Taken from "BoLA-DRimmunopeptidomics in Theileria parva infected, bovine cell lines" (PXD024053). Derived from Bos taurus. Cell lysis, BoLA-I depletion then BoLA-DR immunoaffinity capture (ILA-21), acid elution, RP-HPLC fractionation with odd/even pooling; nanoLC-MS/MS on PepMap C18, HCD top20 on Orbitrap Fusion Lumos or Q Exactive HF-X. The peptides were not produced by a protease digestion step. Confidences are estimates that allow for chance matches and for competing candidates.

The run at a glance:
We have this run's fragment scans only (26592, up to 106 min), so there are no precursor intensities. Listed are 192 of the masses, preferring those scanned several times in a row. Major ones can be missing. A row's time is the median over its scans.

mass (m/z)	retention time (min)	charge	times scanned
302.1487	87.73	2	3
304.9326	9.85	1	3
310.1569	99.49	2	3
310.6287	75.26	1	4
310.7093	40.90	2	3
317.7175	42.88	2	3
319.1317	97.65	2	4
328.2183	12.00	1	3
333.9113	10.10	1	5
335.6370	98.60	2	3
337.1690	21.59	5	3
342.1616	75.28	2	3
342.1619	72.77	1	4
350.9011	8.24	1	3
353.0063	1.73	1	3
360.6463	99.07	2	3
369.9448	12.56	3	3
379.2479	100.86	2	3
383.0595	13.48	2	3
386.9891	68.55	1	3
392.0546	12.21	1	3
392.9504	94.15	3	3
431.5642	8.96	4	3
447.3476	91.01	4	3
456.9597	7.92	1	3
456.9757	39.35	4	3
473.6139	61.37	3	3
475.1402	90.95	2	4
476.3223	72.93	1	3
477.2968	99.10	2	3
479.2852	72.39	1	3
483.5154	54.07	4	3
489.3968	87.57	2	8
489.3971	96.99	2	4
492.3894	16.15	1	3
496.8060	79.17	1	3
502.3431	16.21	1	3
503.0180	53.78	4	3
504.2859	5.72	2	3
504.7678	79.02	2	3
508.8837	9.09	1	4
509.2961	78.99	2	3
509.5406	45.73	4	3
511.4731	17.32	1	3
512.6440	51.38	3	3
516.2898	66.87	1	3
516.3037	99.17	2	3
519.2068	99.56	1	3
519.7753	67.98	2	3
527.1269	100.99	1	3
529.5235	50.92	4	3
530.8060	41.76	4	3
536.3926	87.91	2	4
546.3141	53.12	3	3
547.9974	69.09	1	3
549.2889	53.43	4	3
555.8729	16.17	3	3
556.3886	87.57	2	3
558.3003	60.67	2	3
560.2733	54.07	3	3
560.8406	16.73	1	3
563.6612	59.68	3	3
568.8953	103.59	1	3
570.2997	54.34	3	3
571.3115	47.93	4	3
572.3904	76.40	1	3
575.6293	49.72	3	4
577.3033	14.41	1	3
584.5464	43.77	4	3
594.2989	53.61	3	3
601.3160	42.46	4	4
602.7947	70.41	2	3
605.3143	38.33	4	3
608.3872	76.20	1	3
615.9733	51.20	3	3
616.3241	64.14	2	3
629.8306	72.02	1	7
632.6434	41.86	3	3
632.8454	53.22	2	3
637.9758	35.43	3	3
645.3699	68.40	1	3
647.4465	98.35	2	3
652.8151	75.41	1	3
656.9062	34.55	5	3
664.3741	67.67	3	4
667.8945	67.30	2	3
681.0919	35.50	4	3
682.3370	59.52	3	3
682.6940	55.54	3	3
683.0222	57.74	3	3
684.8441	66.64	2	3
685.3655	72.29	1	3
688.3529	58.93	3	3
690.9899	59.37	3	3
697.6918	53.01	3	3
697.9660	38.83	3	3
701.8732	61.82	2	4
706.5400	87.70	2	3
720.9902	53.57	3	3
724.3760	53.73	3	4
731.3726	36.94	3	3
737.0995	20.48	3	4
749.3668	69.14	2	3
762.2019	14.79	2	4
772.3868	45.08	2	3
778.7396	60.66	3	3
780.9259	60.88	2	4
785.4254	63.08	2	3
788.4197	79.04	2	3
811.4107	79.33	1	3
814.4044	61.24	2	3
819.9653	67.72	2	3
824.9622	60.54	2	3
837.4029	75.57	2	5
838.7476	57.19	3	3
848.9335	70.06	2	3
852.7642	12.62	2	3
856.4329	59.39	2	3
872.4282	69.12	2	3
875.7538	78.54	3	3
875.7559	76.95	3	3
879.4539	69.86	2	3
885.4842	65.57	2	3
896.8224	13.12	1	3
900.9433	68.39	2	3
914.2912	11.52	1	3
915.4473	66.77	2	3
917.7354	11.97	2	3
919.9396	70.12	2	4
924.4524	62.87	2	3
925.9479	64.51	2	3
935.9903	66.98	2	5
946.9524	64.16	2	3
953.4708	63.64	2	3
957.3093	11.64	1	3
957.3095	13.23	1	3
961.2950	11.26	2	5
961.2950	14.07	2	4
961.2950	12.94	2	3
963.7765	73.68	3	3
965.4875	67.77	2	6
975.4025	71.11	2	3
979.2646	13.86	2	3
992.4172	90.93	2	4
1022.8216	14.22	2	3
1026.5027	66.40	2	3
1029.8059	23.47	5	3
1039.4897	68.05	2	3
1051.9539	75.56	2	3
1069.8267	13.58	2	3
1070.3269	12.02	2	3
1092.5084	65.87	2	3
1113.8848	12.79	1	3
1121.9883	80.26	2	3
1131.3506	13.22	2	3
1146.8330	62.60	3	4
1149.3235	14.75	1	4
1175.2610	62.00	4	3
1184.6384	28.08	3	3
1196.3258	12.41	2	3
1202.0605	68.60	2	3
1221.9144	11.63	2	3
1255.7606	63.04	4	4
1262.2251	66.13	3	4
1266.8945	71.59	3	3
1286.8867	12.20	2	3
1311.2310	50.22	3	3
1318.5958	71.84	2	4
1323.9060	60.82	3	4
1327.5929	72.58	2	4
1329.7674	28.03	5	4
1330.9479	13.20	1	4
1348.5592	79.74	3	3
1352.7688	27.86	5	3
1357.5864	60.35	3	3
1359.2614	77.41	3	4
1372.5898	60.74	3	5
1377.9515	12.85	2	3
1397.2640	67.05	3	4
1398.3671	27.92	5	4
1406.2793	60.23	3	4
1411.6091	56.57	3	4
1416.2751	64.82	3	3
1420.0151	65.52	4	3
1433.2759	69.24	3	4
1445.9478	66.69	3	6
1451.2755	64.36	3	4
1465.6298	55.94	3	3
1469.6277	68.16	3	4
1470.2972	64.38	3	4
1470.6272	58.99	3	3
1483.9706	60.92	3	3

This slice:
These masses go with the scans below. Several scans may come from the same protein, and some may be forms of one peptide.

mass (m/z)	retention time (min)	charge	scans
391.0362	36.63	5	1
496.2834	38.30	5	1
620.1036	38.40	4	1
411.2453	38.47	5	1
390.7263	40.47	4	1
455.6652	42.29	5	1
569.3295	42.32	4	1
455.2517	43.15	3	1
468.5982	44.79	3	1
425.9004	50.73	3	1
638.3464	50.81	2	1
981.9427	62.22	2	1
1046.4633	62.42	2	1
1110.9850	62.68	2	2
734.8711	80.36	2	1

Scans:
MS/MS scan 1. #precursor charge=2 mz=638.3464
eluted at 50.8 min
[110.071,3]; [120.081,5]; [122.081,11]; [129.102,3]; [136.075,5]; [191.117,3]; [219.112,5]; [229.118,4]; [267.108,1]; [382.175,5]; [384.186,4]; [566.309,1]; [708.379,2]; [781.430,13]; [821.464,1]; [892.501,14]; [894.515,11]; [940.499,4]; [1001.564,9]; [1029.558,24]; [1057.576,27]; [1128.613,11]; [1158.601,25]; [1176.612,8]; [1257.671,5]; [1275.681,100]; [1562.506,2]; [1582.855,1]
Identified fragments: {"384.186": "y3", "781.430": "y7", "894.515": "y8", "1057.576": "y9", "1128.613": "y10", "219.112": "b2", "382.175": "b3", "708.379": "b6", "821.464": "b7", "892.501": "b8", "1029.558": "b9", "1158.601": "b10", "229.118": "y2-H2O", "191.117": "a2", "1001.564": "a9", "1275.681": "precursor", "267.108": "int(HE)", "110.071": "H immonium", "120.081": "F immonium", "136.075": "Y immonium"}
ID: FAYLGRLAHEV
Probability: 99%
Lower-ranked matches: nothing close

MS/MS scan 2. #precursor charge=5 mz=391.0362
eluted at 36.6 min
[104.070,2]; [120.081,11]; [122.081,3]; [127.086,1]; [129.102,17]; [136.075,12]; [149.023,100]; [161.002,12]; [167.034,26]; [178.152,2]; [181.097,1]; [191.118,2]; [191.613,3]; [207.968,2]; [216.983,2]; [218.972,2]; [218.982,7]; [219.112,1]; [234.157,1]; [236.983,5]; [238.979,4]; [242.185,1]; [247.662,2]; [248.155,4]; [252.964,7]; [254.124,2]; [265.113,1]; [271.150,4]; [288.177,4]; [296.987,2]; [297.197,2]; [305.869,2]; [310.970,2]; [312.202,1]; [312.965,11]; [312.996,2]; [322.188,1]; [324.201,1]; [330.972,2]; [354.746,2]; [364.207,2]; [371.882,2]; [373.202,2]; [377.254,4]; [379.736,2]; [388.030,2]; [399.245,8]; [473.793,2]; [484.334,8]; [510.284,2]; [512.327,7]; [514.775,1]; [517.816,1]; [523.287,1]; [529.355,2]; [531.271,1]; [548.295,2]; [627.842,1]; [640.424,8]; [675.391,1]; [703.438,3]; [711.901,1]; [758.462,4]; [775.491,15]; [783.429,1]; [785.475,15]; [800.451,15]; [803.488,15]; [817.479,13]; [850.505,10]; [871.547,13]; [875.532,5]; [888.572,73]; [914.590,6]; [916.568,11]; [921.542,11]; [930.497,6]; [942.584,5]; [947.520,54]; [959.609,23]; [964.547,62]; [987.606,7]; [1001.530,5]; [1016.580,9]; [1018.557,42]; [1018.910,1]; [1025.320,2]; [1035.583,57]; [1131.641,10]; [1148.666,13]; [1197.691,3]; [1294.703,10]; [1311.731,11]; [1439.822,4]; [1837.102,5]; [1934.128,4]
Identified fragments: {"548.295": "y4", "817.479": "y6", "964.547": "y7", "322.188": "y7+++", "1035.583": "y8", "1148.666": "y9", "1311.731": "y10", "1439.822": "y11", "271.150": "b2", "399.245": "b3", "512.327": "b4", "640.424": "b5", "803.488": "b6", "916.568": "b7", "987.606": "b8", "531.271": "y4-NH3", "800.451": "y6-NH3", "947.520": "y7-NH3", "1018.557": "y8-NH3", "1131.641": "y9-NH3", "1294.703": "y10-NH3", "711.901": "y11-NH3++", "254.124": "b2-NH3", "191.118": "b3-H2O++", "191.613": "b3-NH3++", "247.662": "b4-H2O++", "248.155": "b4-NH3++", "312.202": "b5-NH3++", "785.475": "b6-H2O", "484.334": "a4", "775.491": "a6", "888.572": "a7", "959.609": "a8", "219.112": "int(AF)", "242.185": "int(KL)", "120.081": "F immonium", "136.075": "Y immonium"}
ID: RNKLKYLAFLRKRMN
Probability: 99%
Lower-ranked matches: nothing close

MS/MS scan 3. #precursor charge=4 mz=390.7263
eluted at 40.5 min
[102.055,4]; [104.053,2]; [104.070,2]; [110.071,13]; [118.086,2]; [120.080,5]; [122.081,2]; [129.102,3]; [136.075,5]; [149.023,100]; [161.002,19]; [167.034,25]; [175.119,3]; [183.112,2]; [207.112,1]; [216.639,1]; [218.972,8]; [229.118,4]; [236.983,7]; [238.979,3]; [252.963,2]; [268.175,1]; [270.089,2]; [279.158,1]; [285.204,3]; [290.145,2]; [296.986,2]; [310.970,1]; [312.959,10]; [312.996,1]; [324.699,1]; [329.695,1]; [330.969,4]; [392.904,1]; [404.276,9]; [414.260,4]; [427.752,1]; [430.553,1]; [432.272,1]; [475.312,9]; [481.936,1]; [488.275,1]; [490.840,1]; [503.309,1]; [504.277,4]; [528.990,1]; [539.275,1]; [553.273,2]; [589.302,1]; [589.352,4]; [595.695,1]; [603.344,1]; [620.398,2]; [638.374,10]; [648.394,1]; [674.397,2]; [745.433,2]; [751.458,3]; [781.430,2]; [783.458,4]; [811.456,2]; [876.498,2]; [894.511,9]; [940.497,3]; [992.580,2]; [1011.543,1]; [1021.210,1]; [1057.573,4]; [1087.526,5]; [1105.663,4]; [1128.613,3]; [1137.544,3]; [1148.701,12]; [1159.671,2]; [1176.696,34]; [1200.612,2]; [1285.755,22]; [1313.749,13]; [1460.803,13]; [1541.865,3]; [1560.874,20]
Compared with scan 1, the neutral mass is about 284.20 Da heavier. Recurring here: that scan's y7, y8, y9 and y10. Shifted by that mass: scan 1's b2 to 503.309 (b4 here), b6 to 992.580 (b8 here), b7 to 1105.663 (b9 here), b8 to 1176.696 (b10 here), b9 to 1313.749 (b11 here).
Identified fragments: {"118.086": "y1", "781.430": "y7", "894.511": "y8", "1057.573": "y9", "1128.613": "y10", "285.204": "b2", "432.272": "b3", "216.639": "b3++", "503.309": "b4", "992.580": "b8", "1105.663": "b9", "1176.696": "b10", "392.904": "b10+++", "1313.749": "b11", "229.118": "y2-H2O", "876.498": "y8-H2O", "268.175": "b2-NH3", "414.260": "b3-H2O", "488.275": "b8-NH3++", "1159.671": "b10-NH3", "404.276": "a3", "475.312": "a4", "1148.701": "a10", "1285.755": "a11", "102.055": "E immonium", "110.071": "H immonium", "120.080": "F immonium", "136.075": "Y immonium"}
ID: RKFAYLGRLAHEV
Probability: 99%
Lower-ranked matches: nothing close

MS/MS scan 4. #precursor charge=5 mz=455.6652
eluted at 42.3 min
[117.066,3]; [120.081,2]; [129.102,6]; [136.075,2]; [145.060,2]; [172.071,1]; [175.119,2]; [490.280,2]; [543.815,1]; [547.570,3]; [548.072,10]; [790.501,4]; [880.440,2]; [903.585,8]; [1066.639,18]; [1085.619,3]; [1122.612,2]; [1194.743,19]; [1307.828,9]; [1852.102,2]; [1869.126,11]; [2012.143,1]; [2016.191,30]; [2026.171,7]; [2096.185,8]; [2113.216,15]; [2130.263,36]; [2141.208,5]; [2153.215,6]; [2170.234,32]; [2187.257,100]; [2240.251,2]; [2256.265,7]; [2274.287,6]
Identified fragments: {"175.119": "y1", "790.501": "y6", "903.585": "y7", "1066.639": "y8", "1194.743": "y9", "1307.828": "y10", "1869.126": "y14", "2016.191": "y15", "2187.257": "y17", "145.060": "b2", "1852.102": "y14-NH3", "2113.216": "y16-NH3", "2170.234": "y17-NH3", "1085.619": "y17-NH3++", "117.066": "a2", "2274.287": "precursor", "172.071": "int(GN)", "120.081": "F immonium", "136.075": "Y immonium"}
ID: SGNFYRNKLKYLAFLRKR
Probability: 99%
Lower-ranked matches: nothing close

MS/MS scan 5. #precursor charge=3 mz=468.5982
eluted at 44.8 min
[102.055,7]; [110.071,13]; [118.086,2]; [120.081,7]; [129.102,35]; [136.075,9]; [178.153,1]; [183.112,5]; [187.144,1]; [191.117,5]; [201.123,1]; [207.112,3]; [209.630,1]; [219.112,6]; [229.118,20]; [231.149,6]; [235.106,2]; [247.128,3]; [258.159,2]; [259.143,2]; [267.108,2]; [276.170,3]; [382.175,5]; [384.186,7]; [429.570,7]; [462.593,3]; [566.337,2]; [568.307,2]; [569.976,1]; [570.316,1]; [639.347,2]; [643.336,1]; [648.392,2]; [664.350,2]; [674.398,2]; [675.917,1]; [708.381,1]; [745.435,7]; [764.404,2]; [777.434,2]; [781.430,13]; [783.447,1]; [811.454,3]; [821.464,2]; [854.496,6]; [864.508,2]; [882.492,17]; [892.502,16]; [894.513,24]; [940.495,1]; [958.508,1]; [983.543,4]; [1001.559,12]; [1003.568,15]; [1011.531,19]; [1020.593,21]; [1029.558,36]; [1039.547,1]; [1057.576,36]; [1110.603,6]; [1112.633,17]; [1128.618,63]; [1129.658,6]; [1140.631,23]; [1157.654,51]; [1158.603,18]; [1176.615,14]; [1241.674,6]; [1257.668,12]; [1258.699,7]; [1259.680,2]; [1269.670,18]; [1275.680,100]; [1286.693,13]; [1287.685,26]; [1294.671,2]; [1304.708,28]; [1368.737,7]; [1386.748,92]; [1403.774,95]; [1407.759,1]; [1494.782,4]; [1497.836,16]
Against scan 1, the neutral mass is about 128.09 Da heavier. The peaks in common include scan 1's y3, y7, y8, y9 and y10. Shifted by that mass: that scan's b8 to 1020.593 (b9 here), b9 to 1157.654 (b10 here), b10 to 1286.693 (b11 here).
Identified fragments: {"118.086": "y1", "247.128": "y2", "384.186": "y3", "568.307": "y5", "781.430": "y7", "894.513": "y8", "1057.576": "y9", "1128.618": "y10", "1275.680": "y11", "276.170": "b2", "1020.593": "b9", "1157.654": "b10", "1286.693": "b11", "229.118": "y2-H2O", "219.112": "y4-H2O++", "764.404": "y7-NH3", "1110.603": "y10-H2O", "1257.668": "y11-H2O", "258.159": "b2-H2O", "259.143": "b2-NH3", "1003.568": "b9-NH3", "1140.631": "b10-NH3", "1269.670": "b11-NH3", "1129.658": "a10", "1258.699": "a11", "462.593": "precursor-H2O+++", "1403.774": "precursor", "207.112": "int(AY-CO)", "235.106": "int(AY)", "267.108": "int(HE)", "382.175": "int(FAY)", "102.055": "E immonium", "110.071": "H immonium", "120.081": "F immonium", "136.075": "Y immonium"}
ID: KFAYLGRLAHEV
Probability: 99%
Lower-ranked matches: nothing close

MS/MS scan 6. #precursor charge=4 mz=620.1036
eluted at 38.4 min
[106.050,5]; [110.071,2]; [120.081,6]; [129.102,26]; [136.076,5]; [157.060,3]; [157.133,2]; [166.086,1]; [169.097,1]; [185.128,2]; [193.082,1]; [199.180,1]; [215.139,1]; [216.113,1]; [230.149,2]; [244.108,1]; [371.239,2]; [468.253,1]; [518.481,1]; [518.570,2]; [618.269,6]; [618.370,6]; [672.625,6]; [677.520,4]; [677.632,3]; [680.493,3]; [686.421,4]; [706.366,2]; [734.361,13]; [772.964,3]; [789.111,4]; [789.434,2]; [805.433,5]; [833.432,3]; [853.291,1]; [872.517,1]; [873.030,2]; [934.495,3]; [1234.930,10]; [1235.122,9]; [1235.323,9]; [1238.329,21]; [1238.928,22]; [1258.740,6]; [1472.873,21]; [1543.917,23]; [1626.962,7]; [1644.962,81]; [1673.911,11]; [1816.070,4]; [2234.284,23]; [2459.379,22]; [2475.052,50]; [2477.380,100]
Identified fragments: {"1258.740": "y10", "686.421": "y11++", "1472.873": "y12", "1543.917": "y13", "1644.962": "y14", "872.517": "y15++", "2234.284": "y19", "244.108": "b2", "734.361": "b6", "833.432": "b7", "1626.962": "y14-H2O", "216.113": "a2", "706.366": "a6", "805.433": "a7", "2477.380": "precursor", "136.076": "Y immonium"}
ID: GWKYQAVTATLEEKRKEKAKI
Probability: 90%
Lower-ranked matches: nothing close

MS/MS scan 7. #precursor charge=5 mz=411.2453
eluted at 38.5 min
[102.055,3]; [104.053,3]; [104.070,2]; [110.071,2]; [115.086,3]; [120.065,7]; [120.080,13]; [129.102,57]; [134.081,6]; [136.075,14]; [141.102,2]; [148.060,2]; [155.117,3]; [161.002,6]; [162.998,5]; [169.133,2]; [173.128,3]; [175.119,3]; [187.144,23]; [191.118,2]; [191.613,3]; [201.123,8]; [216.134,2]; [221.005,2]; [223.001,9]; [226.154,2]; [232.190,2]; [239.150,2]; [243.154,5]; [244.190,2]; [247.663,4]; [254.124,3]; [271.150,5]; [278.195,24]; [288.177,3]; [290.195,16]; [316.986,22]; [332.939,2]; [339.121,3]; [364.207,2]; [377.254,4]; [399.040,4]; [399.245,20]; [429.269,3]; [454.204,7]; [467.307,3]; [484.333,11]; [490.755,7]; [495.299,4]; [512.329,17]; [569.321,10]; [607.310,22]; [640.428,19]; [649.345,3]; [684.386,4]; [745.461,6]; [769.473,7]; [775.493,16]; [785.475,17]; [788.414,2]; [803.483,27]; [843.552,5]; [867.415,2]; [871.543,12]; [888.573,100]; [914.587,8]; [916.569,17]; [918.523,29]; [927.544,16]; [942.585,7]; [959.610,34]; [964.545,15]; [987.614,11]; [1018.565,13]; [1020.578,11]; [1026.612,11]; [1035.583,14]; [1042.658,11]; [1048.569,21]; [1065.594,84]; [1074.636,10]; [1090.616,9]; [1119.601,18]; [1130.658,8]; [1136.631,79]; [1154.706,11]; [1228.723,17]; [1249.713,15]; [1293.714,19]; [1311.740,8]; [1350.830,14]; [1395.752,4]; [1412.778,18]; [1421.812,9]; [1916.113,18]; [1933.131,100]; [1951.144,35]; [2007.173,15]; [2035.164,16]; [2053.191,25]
Against scan 2, this peptide measures about 101.05 Da heavier. The peaks in common include that scan's b2, b3, b4, b5, b6, b7 and b8. Moved by the same mass: that scan's y4 to 649.345 (y5 here), y6 to 918.523 (y7 here), y7 to 1065.594 (y8 here), y8 to 1136.631 (y9 here), y9 to 1249.713 (y10 here).
Identified fragments: {"120.065": "y1", "649.345": "y5", "918.523": "y7", "1065.594": "y8", "1136.631": "y9", "1249.713": "y10", "1412.778": "y11", "271.150": "b2", "399.245": "b3", "512.329": "b4", "640.428": "b5", "803.483": "b6", "916.569": "b7", "987.614": "b8", "1933.131": "b15", "102.055": "y1-H2O", "788.414": "y6-NH3", "1048.569": "y8-NH3", "1119.601": "y9-NH3", "1395.752": "y11-NH3", "254.124": "b2-NH3", "191.118": "b3-H2O++", "191.613": "b3-NH3++", "495.299": "b4-NH3", "247.663": "b4-H2O++", "785.475": "b6-H2O", "1916.113": "b15-NH3", "243.154": "a2", "484.333": "a4", "775.493": "a6", "888.573": "a7", "959.610": "a8", "104.053": "M immonium", "120.080": "F immonium", "136.075": "Y immonium"}
ID: RNKLKYLAFLRKRMNT
Probability: 99%
Lower-ranked matches: nothing close

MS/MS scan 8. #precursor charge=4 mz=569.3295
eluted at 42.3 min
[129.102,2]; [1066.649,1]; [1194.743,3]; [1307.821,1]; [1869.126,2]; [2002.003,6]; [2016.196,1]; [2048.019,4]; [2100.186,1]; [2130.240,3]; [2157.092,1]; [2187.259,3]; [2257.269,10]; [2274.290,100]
The same neutral mass as scan 4, in a different charge state and at about the same time. Recurring here: scan 4's y8, y9, y10, y14, y15 and y17.
Identified fragments: {"1066.649": "y8", "1194.743": "y9", "1307.821": "y10", "1869.126": "y14", "2016.196": "y15", "2130.240": "y16", "2187.259": "y17", "2100.186": "b17", "2274.290": "precursor"}
ID: SGNFYRNKLKYLAFLRKR
Probability: 90%
Lower-ranked matches: nothing close

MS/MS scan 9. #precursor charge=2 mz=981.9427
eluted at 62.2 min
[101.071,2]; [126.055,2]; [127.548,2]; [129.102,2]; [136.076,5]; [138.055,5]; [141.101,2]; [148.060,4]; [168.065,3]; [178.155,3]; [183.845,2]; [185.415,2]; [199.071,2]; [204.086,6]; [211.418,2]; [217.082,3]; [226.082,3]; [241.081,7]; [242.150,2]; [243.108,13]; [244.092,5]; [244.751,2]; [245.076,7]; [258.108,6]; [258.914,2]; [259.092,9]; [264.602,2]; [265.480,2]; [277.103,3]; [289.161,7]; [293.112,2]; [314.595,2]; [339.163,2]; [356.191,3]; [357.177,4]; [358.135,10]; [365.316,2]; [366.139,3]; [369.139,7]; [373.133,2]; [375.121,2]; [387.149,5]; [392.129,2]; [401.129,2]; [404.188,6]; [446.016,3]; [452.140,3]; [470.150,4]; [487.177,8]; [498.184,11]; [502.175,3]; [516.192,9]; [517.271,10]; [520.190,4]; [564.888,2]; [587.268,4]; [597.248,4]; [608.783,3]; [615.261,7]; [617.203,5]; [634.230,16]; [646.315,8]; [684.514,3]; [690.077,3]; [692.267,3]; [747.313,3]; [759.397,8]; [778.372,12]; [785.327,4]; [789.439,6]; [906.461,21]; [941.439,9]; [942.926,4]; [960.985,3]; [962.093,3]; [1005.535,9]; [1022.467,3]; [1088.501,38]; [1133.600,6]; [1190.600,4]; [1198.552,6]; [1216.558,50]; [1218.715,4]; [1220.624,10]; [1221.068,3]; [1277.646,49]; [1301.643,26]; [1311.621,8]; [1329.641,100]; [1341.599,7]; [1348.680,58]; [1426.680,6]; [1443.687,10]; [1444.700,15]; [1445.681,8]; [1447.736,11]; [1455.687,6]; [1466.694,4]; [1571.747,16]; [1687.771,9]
Identified fragments: {"148.060": "y1", "277.103": "y2", "392.129": "y3", "520.190": "y4", "634.230": "y5", "747.313": "y6", "1341.599": "y10", "217.082": "b2", "778.372": "b6", "941.439": "b7", "1088.501": "b8", "1216.558": "b9", "608.783": "b9++", "1329.641": "b10", "1443.687": "b11", "1571.747": "b12", "259.092": "y2-H2O", "502.175": "y4-H2O", "617.203": "y5-NH3", "199.071": "b2-H2O", "1198.552": "b9-H2O", "1301.643": "a10", "356.191": "int(QIN)", "358.135": "int(NQD)", "373.133": "int(QDE)", "487.177": "int(NQDE)", "101.071": "Q immonium", "136.076": "Y immonium", "1444.700": "b11 isotope"}
ID: ESYELRYFQINQDEE
Probability: 99%
Lower-ranked matches: nothing close

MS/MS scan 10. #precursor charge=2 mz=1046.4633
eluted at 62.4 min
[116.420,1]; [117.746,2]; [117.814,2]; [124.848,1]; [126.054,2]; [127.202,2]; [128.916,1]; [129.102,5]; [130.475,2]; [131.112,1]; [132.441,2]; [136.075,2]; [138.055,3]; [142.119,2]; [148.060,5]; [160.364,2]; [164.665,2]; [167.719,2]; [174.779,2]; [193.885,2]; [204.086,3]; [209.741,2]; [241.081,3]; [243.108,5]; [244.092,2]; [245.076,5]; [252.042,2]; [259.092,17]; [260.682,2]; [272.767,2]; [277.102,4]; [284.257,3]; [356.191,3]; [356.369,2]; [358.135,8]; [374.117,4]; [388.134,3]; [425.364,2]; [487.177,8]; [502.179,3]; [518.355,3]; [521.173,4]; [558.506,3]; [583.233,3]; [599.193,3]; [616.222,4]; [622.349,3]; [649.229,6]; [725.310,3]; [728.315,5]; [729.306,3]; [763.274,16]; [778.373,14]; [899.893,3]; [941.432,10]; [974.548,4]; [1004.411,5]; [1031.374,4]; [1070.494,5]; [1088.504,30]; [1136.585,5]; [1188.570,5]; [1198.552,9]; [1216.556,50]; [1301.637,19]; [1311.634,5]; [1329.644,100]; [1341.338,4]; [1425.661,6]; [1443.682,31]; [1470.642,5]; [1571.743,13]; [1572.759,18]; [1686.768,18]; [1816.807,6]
Relative to scan 9, the neutral mass is about 129.04 Da heavier. Recurring here: that scan's b7, b8, b9, b10, b11, b12, y1 and y2. Shifted by that mass: scan 9's y3 to 521.173 (y4 here), y4 to 649.229 (y5 here), y5 to 763.274 (y6 here), y10 to 1470.642 (y11 here).
Identified fragments: {"148.060": "y1", "277.102": "y2", "521.173": "y4", "649.229": "y5", "763.274": "y6", "1004.411": "y8", "1470.642": "y11", "778.373": "b6", "941.432": "b7", "1088.504": "b8", "1216.556": "b9", "1329.644": "b10", "1443.682": "b11", "1571.743": "b12", "1686.768": "b13", "259.092": "y2-H2O", "388.134": "y3-H2O", "1070.494": "b8-H2O", "1198.552": "b9-H2O", "1311.634": "b10-H2O", "1425.661": "b11-H2O", "899.893": "b14-NH3++", "1188.570": "a9", "243.108": "int(NQ)", "244.092": "int(QD)", "245.076": "int(DE)", "356.191": "int(QIN)", "358.135": "int(NQD)", "374.117": "int(DEE)", "487.177": "int(NQDE)", "502.179": "int(QDEE)", "136.075": "Y immonium", "1572.759": "b12 isotope"}
ID: ESYELRYFQINQDEEE
Probability: 99%
Lower-ranked matches: nothing close

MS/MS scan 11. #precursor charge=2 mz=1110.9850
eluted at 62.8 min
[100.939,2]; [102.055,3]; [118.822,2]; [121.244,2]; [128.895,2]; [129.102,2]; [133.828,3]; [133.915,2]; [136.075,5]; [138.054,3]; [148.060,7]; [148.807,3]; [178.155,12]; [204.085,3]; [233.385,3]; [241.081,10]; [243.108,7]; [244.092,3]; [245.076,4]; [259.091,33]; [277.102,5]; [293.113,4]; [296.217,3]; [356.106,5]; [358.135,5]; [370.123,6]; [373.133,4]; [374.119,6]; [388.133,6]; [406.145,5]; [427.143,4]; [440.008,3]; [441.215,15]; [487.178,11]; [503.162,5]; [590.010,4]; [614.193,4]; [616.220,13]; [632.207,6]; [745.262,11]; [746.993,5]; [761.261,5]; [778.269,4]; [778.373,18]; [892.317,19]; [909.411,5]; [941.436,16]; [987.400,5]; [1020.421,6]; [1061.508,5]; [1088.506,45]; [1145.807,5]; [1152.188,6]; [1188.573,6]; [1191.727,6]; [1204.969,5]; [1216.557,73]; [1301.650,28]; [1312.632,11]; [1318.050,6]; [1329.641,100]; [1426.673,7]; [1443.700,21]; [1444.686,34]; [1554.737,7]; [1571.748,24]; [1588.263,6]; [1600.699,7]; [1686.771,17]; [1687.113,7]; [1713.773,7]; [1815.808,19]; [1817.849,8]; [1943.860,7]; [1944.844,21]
Compared with scan 10, this peptide measures about 129.04 Da heavier. Recurring here: that scan's b8, b9, b10, b11, b12, b13, y1 and y2. Shifted by that mass: scan 10's y5 to 778.269 (y6 here), y6 to 892.317 (y7 here).
Identified fragments: {"148.060": "y1", "277.102": "y2", "406.145": "y3", "778.269": "y6", "892.317": "y7", "778.373": "b6", "941.436": "b7", "1088.506": "b8", "1216.557": "b9", "1329.641": "b10", "1443.700": "b11", "1571.748": "b12", "1686.771": "b13", "1815.808": "b14", "1944.844": "b15", "259.091": "y2-H2O", "388.133": "y3-H2O", "632.207": "y5-H2O", "987.400": "y8-H2O", "1312.632": "b10-NH3", "1426.673": "b11-NH3", "1554.737": "b12-NH3", "102.055": "a1", "1301.650": "a10", "243.108": "int(NQ)", "244.092": "int(QD)", "245.076": "int(DE)", "293.113": "int(YE)", "356.106": "int(DEE-H2O)", "358.135": "int(NQD)", "373.133": "int(QDE)", "374.119": "int(DEE)", "487.178": "int(NQDE)", "503.162": "int(DEEE)", "136.075": "Y immonium"}
ID: ESYELRYFQINQDEEEE
Probability: 98%
Lower-ranked matches: nothing close

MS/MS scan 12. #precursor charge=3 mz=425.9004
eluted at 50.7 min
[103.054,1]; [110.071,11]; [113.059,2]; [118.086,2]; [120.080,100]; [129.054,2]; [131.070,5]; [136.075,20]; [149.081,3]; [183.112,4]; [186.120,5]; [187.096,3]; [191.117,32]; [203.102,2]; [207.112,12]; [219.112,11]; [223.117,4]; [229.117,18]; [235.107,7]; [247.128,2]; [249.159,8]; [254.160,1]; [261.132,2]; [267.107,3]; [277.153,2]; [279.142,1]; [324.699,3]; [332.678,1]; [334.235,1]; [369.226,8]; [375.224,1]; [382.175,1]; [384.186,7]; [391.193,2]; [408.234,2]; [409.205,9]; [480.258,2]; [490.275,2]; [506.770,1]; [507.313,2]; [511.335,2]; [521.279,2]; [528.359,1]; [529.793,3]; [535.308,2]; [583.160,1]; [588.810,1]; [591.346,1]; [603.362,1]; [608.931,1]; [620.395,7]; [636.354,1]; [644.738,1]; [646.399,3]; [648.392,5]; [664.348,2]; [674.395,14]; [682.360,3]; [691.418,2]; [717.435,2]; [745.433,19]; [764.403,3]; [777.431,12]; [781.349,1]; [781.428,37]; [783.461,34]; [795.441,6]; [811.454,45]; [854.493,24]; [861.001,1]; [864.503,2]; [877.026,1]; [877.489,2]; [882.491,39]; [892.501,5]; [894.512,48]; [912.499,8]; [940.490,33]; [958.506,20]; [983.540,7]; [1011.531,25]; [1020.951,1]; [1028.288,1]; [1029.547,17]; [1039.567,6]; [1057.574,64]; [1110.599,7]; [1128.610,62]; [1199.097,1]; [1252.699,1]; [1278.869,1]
Same neutral mass as scan 1, in a different charge state and at about the same time. Shared peaks include scan 1's b2, b3, b8, y3, y7, y8, y9 and y10.
Identified fragments: {"118.086": "y1", "247.128": "y2", "384.186": "y3", "781.428": "y7", "894.512": "y8", "1057.574": "y9", "1128.610": "y10", "219.112": "b2", "382.175": "b3", "892.501": "b8", "229.117": "y2-H2O", "764.403": "y7-NH3", "877.489": "y8-NH3", "1039.567": "y9-H2O", "1110.599": "y10-H2O", "506.770": "b9-NH3++", "191.117": "a2", "864.503": "a8", "207.112": "int(AY-CO)", "235.107": "int(AY)", "249.159": "int(YL-CO)", "267.107": "int(HE)", "277.153": "int(YL)", "490.275": "int(YLGR)", "110.071": "H immonium", "120.080": "F immonium", "136.075": "Y immonium"}
ID: FAYLGRLAHEV
Probability: 95%
Lower-ranked matches: nothing close

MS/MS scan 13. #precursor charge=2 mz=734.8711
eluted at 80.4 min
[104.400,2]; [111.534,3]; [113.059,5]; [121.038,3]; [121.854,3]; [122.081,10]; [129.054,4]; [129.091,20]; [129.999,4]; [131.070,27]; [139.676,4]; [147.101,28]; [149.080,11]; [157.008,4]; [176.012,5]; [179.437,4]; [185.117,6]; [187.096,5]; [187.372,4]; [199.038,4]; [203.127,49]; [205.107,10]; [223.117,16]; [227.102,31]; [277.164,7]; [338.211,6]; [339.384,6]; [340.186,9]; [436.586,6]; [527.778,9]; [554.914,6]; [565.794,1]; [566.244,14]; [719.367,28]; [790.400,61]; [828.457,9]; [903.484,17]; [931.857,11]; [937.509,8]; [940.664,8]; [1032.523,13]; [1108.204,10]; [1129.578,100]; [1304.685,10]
Identified fragments: {"719.367": "y7", "790.400": "y8", "903.484": "y9", "1032.523": "y10", "1129.578": "y11", "566.244": "b5", "340.186": "int(IPE)"}
ID: (-17.03)-QDIPEIASEALSRG
Probability: 90%
Lower-ranked matches: nothing close

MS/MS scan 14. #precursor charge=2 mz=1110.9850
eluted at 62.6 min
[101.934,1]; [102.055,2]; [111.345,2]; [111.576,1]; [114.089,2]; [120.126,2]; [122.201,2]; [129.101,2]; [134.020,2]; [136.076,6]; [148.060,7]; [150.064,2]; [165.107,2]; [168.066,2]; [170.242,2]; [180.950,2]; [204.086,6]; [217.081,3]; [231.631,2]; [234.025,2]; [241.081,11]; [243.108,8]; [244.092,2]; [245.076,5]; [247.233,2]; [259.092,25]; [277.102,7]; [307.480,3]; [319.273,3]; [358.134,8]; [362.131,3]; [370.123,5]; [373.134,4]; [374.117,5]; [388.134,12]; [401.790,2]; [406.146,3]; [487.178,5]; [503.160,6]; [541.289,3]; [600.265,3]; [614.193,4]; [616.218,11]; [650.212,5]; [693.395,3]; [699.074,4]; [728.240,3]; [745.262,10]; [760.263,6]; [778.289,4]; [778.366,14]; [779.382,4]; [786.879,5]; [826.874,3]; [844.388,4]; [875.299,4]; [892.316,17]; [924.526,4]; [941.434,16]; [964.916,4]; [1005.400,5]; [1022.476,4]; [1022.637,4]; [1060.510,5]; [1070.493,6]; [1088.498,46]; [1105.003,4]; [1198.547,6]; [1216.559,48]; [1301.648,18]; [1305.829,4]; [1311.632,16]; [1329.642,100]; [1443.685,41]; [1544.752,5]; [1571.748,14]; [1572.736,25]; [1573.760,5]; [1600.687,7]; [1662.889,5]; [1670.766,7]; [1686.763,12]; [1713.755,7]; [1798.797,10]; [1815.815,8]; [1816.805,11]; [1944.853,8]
The same precursor as scan 11 and at about the same time. Recurring here: that scan's b12, b13, b14, b15, y1, y2, y3 and y7.
Identified fragments: {"148.060": "y1", "277.102": "y2", "406.146": "y3", "650.212": "y5", "892.316": "y7", "1005.400": "y8", "217.081": "b2", "778.366": "b6", "941.434": "b7", "1088.498": "b8", "1216.559": "b9", "1329.642": "b10", "1443.685": "b11", "1571.748": "b12", "1686.763": "b13", "1815.815": "b14", "1944.853": "b15", "259.092": "y2-H2O", "388.134": "y3-H2O", "760.263": "y6-H2O", "362.131": "b3-H2O", "1070.493": "b8-H2O", "1198.547": "b9-H2O", "600.265": "b9-NH3++", "1311.632": "b10-H2O", "1798.797": "b14-NH3", "102.055": "a1", "1060.510": "a8", "1301.648": "a10", "243.108": "int(NQ)", "244.092": "int(QD)", "245.076": "int(DE)", "358.134": "int(NQD)", "373.134": "int(QDE)", "374.117": "int(DEE)", "487.178": "int(NQDE)", "503.160": "int(DEEE)", "136.076": "Y immonium", "1816.805": "b14 isotope"}
ID: ESYELRYFQINQDEEEE
Probability: 99%
Lower-ranked matches: nothing close

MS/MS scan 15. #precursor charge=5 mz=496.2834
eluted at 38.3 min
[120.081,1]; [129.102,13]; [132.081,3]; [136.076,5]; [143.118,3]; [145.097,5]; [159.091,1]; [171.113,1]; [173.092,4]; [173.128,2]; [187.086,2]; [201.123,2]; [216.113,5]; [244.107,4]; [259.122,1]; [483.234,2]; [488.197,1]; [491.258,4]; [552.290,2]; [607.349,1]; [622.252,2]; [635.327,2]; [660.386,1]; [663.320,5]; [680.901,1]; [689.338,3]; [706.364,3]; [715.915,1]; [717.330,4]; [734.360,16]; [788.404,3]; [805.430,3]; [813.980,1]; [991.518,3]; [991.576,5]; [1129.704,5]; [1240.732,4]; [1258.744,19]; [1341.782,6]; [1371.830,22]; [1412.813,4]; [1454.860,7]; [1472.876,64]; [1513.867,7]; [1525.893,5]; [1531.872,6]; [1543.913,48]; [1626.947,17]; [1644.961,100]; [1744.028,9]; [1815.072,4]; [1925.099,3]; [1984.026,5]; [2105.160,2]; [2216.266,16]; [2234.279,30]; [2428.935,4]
The same neutral mass as scan 6, in a different charge state and at about the same time. Shared peaks include scan 6's b2, b6, y10, y12, y13, y14 and y19.
Identified fragments: {"1129.704": "y9", "1258.744": "y10", "1371.830": "y11", "1472.876": "y12", "1543.913": "y13", "1644.961": "y14", "1744.028": "y15", "1815.072": "y16", "2234.279": "y19", "244.107": "b2", "663.320": "b5", "734.360": "b6", "1240.732": "y10-H2O", "1454.860": "y12-H2O", "1525.893": "y13-H2O", "1626.947": "y14-H2O", "813.980": "y14-H2O++", "1925.099": "y17-H2O", "2216.266": "y19-H2O", "717.330": "b6-NH3", "216.113": "a2", "635.327": "a5", "706.364": "a6", "143.118": "int(AV-CO)", "145.097": "int(TA-CO)", "171.113": "int(AV)", "173.092": "int(TA)", "173.128": "int(VT-CO)", "201.123": "int(VT)", "491.258": "int(KYQA)", "136.076": "Y immonium", "159.091": "W immonium"}
ID: GWKYQAVTATLEEKRKEKAKI
Probability: 90%
Lower-ranked matches: nothing close

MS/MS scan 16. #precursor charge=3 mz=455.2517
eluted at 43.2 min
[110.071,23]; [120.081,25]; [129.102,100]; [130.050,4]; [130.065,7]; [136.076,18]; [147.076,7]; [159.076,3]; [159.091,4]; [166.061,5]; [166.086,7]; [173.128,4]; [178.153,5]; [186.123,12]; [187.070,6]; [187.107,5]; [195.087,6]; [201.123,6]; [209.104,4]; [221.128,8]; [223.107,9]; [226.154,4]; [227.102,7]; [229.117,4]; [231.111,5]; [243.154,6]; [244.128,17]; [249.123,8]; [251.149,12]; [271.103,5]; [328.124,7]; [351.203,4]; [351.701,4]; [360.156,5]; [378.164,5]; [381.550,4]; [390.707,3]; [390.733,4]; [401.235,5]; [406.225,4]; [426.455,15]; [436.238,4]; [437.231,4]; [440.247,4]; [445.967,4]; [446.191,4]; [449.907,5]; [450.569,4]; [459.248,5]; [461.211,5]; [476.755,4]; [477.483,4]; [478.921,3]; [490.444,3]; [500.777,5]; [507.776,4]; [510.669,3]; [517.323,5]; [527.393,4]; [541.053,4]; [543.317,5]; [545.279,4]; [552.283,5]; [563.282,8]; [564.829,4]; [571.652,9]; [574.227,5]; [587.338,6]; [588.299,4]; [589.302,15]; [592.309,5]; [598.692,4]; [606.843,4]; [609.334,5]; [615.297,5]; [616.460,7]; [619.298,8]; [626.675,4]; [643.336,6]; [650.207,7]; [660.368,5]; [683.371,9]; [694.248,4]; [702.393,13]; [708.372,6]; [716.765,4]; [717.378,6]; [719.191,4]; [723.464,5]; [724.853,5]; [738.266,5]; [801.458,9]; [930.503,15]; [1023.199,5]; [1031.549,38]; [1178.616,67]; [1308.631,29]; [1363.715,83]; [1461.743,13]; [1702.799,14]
Identified fragments: {"166.086": "y1", "223.107": "y2", "461.211": "y4", "231.111": "y4++", "589.302": "y5", "702.393": "y6", "351.701": "y6++", "801.458": "y7", "401.235": "y7++", "930.503": "y8", "1031.549": "y9", "1178.616": "y10", "186.123": "b2", "563.282": "b5", "360.156": "int(FTE-H2O)", "378.164": "int(FTE)", "110.071": "H immonium", "120.081": "F immonium"}
ID: GKFTEVLKTHGF
Probability: 99%
Lower-ranked matches: nothing close

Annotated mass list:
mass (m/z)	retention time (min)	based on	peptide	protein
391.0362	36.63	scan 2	RNKLKYLAFLRKRMN	RPL13A
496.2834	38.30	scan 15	GWKYQAVTATLEEKRKEKAKI	RPL13A
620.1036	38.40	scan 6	GWKYQAVTATLEEKRKEKAKI	RPL13A
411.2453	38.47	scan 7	RNKLKYLAFLRKRMNT	RPL13A
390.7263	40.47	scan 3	RKFAYLGRLAHEV	RPL13A
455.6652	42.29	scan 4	SGNFYRNKLKYLAFLRKR	RPL13A
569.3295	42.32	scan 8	SGNFYRNKLKYLAFLRKR	RPL13A
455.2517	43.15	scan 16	GKFTEVLKTHGF	RPL13A
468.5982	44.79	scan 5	KFAYLGRLAHEV	RPL13A
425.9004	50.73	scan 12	FAYLGRLAHEV	RPL13A
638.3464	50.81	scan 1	FAYLGRLAHEV	RPL13A
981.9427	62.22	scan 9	ESYELRYFQINQDEE	RPL22
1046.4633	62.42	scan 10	ESYELRYFQINQDEEE	RPL22
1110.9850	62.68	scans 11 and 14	ESYELRYFQINQDEEEE	RPL22
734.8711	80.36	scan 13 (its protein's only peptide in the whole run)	(-17.03)-QDIPEIASEALSRG	EDC4 (rests on one peptide)

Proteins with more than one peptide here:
- Scans 1, 2, 3, 4, 5, 6, 7, 8, 12, 15 and 16: 8 peptides of Large ribosomal subunit protein uL13 (RPL13A, Q3SZ90). These scans cover residues 44-64, 133-166 and 190-201 of its 203 residues.
- Scans 9, 10, 11 and 14: 3 peptides of Large ribosomal subunit protein eL22 (RPL22, A0AAA9SFF8). These scans cover residues 110-126 of its 130 residues.